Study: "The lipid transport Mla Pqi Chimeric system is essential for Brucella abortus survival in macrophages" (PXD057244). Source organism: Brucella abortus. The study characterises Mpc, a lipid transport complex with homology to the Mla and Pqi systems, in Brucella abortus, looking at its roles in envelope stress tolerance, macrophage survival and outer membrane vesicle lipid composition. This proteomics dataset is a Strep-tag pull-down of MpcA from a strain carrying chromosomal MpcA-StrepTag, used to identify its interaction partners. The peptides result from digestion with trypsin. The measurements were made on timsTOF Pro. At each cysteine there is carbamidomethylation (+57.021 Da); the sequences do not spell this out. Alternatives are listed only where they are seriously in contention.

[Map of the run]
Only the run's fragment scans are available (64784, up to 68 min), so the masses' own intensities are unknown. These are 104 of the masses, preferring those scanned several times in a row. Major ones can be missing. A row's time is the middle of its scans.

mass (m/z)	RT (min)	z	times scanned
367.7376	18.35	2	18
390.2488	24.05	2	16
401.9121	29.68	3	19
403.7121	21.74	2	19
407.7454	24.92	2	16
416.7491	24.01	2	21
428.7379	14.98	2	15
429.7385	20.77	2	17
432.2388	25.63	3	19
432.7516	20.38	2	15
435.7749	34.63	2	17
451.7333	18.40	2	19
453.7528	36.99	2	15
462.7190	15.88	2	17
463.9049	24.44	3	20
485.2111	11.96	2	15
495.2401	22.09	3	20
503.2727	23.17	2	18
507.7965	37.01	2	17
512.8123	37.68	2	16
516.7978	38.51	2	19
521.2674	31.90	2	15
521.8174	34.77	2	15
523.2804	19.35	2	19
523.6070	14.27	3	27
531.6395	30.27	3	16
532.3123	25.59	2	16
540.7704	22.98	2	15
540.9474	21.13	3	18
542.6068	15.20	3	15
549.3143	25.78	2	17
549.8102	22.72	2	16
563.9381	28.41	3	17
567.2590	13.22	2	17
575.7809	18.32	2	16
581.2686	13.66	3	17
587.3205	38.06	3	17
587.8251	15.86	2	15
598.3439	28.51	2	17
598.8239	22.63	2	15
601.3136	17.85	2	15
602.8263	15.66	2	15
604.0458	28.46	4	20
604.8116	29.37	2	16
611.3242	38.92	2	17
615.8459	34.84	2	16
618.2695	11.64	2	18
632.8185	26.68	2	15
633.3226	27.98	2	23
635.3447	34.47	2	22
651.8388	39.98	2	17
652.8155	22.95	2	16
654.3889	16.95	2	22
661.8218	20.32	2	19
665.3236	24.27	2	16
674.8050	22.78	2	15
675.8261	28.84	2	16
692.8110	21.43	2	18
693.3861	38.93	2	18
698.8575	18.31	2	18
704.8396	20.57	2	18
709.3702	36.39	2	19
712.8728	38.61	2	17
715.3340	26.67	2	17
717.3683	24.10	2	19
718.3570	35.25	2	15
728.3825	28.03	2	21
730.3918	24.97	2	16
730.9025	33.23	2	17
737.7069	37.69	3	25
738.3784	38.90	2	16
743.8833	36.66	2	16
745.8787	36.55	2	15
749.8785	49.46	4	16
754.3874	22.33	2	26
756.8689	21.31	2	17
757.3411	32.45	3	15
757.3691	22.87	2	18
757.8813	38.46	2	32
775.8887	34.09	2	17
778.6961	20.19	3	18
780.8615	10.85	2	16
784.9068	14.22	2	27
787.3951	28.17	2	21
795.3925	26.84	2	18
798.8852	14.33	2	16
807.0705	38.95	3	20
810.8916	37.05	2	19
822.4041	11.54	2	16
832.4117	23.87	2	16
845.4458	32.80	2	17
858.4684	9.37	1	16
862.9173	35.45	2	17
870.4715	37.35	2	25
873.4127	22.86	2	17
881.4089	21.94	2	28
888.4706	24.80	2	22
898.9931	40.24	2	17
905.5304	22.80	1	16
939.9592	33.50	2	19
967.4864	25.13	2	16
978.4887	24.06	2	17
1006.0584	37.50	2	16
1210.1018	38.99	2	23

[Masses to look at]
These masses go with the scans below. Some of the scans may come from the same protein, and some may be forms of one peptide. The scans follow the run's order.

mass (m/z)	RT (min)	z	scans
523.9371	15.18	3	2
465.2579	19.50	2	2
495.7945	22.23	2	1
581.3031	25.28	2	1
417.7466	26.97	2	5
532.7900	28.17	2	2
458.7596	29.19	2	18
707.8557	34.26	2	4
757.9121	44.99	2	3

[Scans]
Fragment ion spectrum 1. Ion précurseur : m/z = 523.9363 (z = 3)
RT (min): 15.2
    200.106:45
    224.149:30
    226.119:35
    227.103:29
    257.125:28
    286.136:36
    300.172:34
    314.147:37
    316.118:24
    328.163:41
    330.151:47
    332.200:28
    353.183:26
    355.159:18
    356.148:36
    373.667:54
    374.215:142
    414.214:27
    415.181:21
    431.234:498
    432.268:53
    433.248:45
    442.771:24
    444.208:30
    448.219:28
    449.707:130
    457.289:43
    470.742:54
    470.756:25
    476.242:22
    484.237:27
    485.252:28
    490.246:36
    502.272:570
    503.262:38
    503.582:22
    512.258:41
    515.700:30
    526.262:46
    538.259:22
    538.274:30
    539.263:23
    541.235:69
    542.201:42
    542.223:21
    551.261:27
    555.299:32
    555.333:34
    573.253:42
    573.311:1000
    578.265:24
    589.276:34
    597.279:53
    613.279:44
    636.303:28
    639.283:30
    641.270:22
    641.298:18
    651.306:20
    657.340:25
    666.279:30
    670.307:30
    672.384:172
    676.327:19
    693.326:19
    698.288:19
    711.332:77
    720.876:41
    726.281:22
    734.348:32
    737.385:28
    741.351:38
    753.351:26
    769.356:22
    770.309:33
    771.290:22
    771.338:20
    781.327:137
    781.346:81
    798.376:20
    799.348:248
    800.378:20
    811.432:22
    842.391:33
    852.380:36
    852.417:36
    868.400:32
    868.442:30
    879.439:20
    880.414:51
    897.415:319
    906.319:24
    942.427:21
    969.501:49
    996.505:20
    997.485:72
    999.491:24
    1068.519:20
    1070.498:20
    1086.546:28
Candidate: unidentified
A peptide near this m/z would explain some peaks: EKPQEGEVVAAGAGAR (3+), giving y_4 374.215, y_5 431.234, y_6 502.272, y_7 573.311, y_8 672.384, b_9 996.505

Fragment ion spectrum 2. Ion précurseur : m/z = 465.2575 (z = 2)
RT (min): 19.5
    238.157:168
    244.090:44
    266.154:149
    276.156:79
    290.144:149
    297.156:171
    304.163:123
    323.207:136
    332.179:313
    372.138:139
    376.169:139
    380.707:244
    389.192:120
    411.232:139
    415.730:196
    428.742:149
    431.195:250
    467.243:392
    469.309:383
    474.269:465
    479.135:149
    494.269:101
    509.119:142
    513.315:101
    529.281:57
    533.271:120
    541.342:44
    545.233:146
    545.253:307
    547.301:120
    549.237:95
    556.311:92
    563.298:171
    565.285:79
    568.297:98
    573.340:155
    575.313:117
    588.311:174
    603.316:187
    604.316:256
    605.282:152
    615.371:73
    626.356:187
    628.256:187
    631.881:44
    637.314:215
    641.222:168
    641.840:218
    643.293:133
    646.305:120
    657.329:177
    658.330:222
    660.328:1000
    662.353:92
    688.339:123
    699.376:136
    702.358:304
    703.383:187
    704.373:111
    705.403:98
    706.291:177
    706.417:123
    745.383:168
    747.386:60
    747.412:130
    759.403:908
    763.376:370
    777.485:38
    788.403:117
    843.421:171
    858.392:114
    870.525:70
Candidate: GLVGEAVER
Conf.: almost certain
Source protein: Branched-chain amino acid ABC transporter, permease protein (BruAb2_0026, Q57A56)
Peak assignments: y_2 304.163, y_4 474.269, y_5 603.316, y_6 660.328, y_7 759.403, b_7 626.356

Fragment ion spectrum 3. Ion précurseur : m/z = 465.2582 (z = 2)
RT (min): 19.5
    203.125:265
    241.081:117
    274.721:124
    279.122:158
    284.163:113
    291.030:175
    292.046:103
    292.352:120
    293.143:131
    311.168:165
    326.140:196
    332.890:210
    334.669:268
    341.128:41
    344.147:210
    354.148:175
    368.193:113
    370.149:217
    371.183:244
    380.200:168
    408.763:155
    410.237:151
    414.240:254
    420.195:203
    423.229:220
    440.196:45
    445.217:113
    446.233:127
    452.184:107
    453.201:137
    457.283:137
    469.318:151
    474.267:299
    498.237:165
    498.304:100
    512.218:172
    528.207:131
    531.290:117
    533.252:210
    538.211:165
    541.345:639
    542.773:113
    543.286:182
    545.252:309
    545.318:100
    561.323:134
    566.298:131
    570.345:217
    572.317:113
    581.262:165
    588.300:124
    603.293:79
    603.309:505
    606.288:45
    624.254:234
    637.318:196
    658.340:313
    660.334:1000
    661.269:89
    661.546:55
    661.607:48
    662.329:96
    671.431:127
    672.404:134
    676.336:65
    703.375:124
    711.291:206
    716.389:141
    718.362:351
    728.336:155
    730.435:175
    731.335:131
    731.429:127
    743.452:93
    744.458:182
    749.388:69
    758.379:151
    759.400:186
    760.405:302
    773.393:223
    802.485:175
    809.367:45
Same precursor as scan 2 and at about the same time. Recurring here: scan 2's y_4, y_5, y_6 and y_7.
Candidate: GLVGEAVER
Conf.: highly likely
Source protein: Branched-chain amino acid ABC transporter, permease protein (BruAb2_0026, Q57A56)
Peak assignments: y_4 474.267, y_5 603.309, y_6 660.334, y_7 759.400, y_7^2 380.200

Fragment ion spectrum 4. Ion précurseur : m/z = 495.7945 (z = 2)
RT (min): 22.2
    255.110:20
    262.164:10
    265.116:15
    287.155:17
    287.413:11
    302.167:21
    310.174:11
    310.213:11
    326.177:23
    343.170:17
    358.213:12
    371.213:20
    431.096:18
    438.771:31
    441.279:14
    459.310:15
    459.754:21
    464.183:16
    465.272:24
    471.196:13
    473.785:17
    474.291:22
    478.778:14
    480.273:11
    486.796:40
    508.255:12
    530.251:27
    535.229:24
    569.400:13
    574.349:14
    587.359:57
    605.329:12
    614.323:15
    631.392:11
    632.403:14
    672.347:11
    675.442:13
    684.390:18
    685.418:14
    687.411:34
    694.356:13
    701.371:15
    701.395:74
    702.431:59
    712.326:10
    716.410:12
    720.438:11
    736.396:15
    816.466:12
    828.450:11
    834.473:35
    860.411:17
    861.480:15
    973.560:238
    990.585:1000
Candidate: RFLLTANR
Conf.: highly likely
Source protein: DUF2948 domain-containing protein (BruAb1_0281, Q57F98)
Peak assignments: y_6 687.411, y_7 834.473, b_5 631.392, b_6 702.431, b_7 816.466, y_3-NH3 343.170, b_2-NH3 287.155, prec-H2O^2 486.796

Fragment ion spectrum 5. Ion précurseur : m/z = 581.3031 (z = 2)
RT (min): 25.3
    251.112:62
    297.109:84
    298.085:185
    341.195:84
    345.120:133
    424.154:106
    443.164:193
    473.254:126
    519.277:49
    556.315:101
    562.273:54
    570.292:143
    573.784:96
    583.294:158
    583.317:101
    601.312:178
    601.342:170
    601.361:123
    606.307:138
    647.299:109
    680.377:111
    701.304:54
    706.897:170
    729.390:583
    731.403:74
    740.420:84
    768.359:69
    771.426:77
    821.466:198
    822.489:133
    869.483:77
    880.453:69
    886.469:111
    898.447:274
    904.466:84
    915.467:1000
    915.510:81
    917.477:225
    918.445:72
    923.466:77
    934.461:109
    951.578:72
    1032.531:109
Candidate: FVWEEARPK
Conf.: highly likely
Source protein: DUF2948 domain-containing protein (BruAb1_0281, Q57F98)
Peak assignments: y_6 729.390, y_7 915.467, b_4 562.273, b_7 918.445, y_5-NH3 583.317, y_7-NH3 898.447

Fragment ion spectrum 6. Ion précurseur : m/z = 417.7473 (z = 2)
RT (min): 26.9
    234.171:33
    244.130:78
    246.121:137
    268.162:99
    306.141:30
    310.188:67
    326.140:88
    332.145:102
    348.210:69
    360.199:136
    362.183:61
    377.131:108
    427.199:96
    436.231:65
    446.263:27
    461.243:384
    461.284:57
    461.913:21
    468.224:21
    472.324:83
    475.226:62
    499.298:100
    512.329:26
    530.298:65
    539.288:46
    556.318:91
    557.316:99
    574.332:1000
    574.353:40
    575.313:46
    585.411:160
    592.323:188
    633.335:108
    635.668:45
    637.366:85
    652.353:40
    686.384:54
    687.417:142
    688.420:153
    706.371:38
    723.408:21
Candidate: FLLTANR
Conf.: almost certain
Source protein: DUF2948 domain-containing protein (BruAb1_0281, Q57F98)
Peak assignments: y_3 360.199, y_4 461.243, y_5 574.332, y_6 687.417, y_5-H2O 556.318

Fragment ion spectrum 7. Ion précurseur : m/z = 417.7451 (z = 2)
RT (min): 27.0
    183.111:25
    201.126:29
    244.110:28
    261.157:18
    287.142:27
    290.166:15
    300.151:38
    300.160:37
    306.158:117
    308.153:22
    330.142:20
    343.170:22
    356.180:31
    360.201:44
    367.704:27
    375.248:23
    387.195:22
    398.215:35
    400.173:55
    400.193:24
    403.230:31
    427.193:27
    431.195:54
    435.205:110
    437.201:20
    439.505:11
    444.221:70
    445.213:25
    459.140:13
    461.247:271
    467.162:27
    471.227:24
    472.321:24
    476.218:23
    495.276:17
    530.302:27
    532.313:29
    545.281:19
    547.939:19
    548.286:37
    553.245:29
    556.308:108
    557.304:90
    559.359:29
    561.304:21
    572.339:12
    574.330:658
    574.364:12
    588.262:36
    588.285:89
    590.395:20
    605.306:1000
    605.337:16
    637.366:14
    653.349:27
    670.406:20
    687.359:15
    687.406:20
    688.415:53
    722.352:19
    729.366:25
Same precursor as scan 6 and at about the same time. The peaks in common include scan 6's y_3, y_4, y_5 and y_6.
Candidate: FLLTANR
Conf.: highly likely
Source protein: DUF2948 domain-containing protein (BruAb1_0281, Q57F98)
Peak assignments: y_3 360.201, y_4 461.247, y_5 574.330, y_6 687.406, b_2 261.157, y_3-NH3 343.170, y_4-NH3 444.221, y_5-NH3 557.304

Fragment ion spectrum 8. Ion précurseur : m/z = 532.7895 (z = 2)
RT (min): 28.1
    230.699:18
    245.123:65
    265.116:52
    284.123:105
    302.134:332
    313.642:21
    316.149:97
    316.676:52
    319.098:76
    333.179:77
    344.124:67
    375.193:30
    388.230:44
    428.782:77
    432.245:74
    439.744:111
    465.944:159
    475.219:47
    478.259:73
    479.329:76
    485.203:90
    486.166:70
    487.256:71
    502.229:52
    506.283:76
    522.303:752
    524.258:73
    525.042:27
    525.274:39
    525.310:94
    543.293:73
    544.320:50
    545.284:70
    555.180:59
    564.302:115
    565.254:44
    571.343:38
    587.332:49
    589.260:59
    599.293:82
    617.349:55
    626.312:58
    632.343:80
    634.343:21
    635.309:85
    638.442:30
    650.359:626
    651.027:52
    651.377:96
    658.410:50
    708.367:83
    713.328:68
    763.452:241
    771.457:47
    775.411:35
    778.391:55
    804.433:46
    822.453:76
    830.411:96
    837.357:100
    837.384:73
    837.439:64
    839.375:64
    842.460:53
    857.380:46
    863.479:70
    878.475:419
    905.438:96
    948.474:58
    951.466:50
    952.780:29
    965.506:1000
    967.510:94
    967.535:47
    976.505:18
Candidate: VSDLQYLAR
Conf.: almost certain
Source protein: DUF2948 domain-containing protein (BruAb1_0281, Q57F98)
Peak assignments: y_4 522.303, y_5 650.359, y_6 763.452, y_7 878.475, y_7^2 439.744, y_8 965.506, b_3 302.134, y_8-NH3 948.474, b_3-H2O 284.123, b_5-H2O 525.274, int SDL 316.149

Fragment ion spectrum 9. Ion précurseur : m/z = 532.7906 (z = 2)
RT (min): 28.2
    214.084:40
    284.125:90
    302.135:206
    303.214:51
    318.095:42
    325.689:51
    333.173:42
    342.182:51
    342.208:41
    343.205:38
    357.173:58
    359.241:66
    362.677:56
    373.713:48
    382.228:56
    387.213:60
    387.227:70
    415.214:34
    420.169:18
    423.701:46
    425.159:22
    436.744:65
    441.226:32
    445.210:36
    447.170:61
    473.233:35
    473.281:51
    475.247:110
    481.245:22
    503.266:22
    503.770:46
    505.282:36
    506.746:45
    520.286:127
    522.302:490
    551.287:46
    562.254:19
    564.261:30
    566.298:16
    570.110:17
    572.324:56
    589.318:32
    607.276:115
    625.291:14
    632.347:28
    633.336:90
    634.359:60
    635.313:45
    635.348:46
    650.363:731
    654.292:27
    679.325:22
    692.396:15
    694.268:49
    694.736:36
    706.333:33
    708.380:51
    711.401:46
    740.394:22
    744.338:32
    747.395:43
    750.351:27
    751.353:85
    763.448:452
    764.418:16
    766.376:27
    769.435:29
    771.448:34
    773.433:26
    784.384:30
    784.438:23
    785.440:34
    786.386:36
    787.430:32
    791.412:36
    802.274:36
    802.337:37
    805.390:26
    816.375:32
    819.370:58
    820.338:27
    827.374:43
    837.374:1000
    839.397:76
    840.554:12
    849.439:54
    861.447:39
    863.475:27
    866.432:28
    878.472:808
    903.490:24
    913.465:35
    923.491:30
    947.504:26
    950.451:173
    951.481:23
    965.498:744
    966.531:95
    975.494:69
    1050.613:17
The same precursor as scan 8 and at about the same time. Recurring here: that scan's b_3, y_4, y_5, y_6, y_7 and y_8.
Candidate: VSDLQYLAR
Conf.: almost certain
Source protein: DUF2948 domain-containing protein (BruAb1_0281, Q57F98)
Peak assignments: y_3 359.241, y_4 522.302, y_5 650.363, y_5^2 325.689, y_6 763.448, y_6^2 382.228, y_7 878.472, y_8 965.498, b_3 302.135, b_4 415.214, b_6 706.333, y_3-NH3 342.208, y_4-NH3 505.282, y_5-NH3 633.336, y_6-NH3^2 373.713, y_7-NH3 861.447, y_8-H2O 947.504, b_3-H2O 284.125

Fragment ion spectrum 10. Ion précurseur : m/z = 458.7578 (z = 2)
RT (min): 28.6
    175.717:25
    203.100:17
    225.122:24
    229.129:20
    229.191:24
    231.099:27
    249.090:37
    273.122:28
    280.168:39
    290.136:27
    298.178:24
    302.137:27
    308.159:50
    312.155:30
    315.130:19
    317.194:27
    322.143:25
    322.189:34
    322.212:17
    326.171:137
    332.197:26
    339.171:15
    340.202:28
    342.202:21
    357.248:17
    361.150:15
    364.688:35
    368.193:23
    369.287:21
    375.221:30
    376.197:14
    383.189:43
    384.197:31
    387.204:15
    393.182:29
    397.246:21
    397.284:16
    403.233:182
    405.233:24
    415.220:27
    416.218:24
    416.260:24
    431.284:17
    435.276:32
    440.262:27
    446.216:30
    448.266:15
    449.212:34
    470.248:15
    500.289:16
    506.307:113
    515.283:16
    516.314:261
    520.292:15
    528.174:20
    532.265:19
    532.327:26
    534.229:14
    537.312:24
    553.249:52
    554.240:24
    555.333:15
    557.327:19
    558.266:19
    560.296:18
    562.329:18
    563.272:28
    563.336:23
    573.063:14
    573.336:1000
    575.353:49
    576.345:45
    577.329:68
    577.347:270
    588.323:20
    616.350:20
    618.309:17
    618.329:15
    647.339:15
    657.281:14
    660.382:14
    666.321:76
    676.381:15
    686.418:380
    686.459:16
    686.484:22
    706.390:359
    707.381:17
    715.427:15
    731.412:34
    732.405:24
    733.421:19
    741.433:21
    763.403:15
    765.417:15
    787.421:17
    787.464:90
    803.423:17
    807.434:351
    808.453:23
Candidate: ETLGLIDR
Conf.: almost certain
Source protein: Lipopolysaccharide export system ATP-binding protein LptB (BruAb1_0153, Q57FL9)
Peak assignments: y_3 403.233, y_4 516.314, y_5 573.336, y_6 686.418, y_7 787.464, b_2 231.099, y_2-NH3 273.122, y_5-H2O 555.333, b_3-H2O 326.171, b_4-H2O 383.189, a_2 203.100, int LID 342.202, int LGLI 397.284

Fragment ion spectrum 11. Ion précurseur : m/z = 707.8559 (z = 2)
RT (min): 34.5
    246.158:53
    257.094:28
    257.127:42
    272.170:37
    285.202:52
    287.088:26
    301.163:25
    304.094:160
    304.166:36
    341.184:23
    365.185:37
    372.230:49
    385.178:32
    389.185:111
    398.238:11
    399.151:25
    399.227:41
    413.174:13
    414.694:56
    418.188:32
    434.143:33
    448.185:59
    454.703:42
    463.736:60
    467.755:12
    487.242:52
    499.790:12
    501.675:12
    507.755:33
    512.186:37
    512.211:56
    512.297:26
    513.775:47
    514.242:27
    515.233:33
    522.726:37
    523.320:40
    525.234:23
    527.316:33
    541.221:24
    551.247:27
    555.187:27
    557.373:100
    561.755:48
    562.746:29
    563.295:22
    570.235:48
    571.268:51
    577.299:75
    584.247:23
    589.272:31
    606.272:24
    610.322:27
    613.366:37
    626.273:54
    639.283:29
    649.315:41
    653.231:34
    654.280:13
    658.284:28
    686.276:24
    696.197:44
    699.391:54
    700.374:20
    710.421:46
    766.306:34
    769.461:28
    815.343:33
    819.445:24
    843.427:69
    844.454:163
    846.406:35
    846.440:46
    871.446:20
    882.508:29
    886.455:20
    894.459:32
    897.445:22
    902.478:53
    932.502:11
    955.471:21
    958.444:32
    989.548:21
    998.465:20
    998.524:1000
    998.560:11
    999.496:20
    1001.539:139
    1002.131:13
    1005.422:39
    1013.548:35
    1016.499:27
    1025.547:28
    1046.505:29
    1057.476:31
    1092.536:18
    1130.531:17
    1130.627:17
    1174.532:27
Candidate: unidentified

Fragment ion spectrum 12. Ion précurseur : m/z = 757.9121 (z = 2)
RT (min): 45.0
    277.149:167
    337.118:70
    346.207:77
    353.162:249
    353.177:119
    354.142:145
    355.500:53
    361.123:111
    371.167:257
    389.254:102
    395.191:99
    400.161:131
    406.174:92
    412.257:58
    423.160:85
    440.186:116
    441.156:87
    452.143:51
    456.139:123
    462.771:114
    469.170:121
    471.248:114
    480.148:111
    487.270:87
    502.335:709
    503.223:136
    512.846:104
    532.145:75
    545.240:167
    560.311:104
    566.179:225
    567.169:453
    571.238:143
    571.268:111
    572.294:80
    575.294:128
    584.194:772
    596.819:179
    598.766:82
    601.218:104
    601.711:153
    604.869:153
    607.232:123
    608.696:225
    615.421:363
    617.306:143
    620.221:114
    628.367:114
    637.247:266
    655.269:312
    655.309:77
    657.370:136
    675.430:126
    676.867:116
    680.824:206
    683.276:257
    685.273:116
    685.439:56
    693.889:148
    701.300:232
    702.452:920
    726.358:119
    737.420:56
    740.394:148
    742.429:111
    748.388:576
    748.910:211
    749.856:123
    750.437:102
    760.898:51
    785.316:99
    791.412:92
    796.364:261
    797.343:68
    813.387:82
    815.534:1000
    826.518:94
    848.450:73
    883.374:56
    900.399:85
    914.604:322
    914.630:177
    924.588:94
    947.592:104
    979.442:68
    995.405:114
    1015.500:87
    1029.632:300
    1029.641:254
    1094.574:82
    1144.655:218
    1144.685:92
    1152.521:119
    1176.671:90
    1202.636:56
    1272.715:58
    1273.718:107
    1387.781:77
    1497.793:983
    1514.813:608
Candidate: QNQDDVLSLLTIR
Conf.: almost certain
Source protein: DUF2948 domain-containing protein (BruAb1_0281, Q57F98)
Peak assignments: y_3 389.254, y_4 502.335, y_5 615.421, y_6 702.452, y_7 815.534, y_8 914.604, y_9 1029.632, y_10 1144.655, y_11 1272.715, y_12^2 693.889, b_3 371.167, b_5 601.218, b_7 813.387, b_8 900.399, b_3-H2O 353.162, b_3-NH3 354.142, b_4-NH3 469.170, b_5-NH3 584.194, b_8-NH3 883.374, prec-H2O^2 748.910, prec 1514.813

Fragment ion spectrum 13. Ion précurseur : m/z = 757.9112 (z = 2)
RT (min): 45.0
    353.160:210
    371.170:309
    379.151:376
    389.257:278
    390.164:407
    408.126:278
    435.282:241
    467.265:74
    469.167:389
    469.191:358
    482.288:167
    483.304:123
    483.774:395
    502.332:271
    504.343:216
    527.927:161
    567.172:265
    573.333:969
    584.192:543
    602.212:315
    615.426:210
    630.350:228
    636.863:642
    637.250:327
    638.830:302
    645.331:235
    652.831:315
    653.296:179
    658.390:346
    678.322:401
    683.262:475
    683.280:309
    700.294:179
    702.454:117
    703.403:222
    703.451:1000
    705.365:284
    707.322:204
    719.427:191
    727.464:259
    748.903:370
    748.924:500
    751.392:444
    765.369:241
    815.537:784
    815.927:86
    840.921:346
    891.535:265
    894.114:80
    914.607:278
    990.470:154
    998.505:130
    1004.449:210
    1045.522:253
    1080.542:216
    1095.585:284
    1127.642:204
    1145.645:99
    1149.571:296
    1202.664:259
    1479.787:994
The same precursor as scan 12 and at about the same time. Recurring here: scan 12's b_3, y_3, y_4, y_5, y_6, y_7 and y_8.
Candidate: QNQDDVLSLLTIR
Conf.: almost certain
Source protein: DUF2948 domain-containing protein (BruAb1_0281, Q57F98)
Peak assignments: y_3 389.257, y_4 502.332, y_5 615.426, y_6 702.454, y_7 815.537, y_8 914.607, y_11^2 636.863, b_3 371.170, b_6 700.294, y_10-NH3 1127.642, b_3-H2O 353.160, b_4-NH3 469.167, b_5-NH3 584.192, b_6-NH3 683.262, prec-H2O^2 748.903

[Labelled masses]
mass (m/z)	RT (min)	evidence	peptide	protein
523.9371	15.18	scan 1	unknown	-
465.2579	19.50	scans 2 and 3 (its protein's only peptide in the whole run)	GLVGEAVER	Branched-chain amino acid ABC transporter, permease protein (Q57A56) (rests on one peptide)
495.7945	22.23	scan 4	RFLLTANR	DUF2948 domain-containing protein (Q57F98)
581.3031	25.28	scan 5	FVWEEARPK	DUF2948 domain-containing protein (Q57F98)
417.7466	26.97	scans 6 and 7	FLLTANR	DUF2948 domain-containing protein (Q57F98)
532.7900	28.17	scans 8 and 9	VSDLQYLAR	DUF2948 domain-containing protein (Q57F98)
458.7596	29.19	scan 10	ETLGLIDR	Lipopolysaccharide export system ATP-binding protein LptB (Q57FL9)
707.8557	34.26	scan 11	unknown	-
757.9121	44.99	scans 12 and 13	QNQDDVLSLLTIR	DUF2948 domain-containing protein (Q57F98)

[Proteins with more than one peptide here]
- Scans 4, 5, 6, 7, 8, 9, 12 and 13: 5 peptides of DUF2948 domain-containing protein (BruAb1_0281, Q57F98). These scans cover residues 28-36, 39-55 and 85-97 of its 146 residues.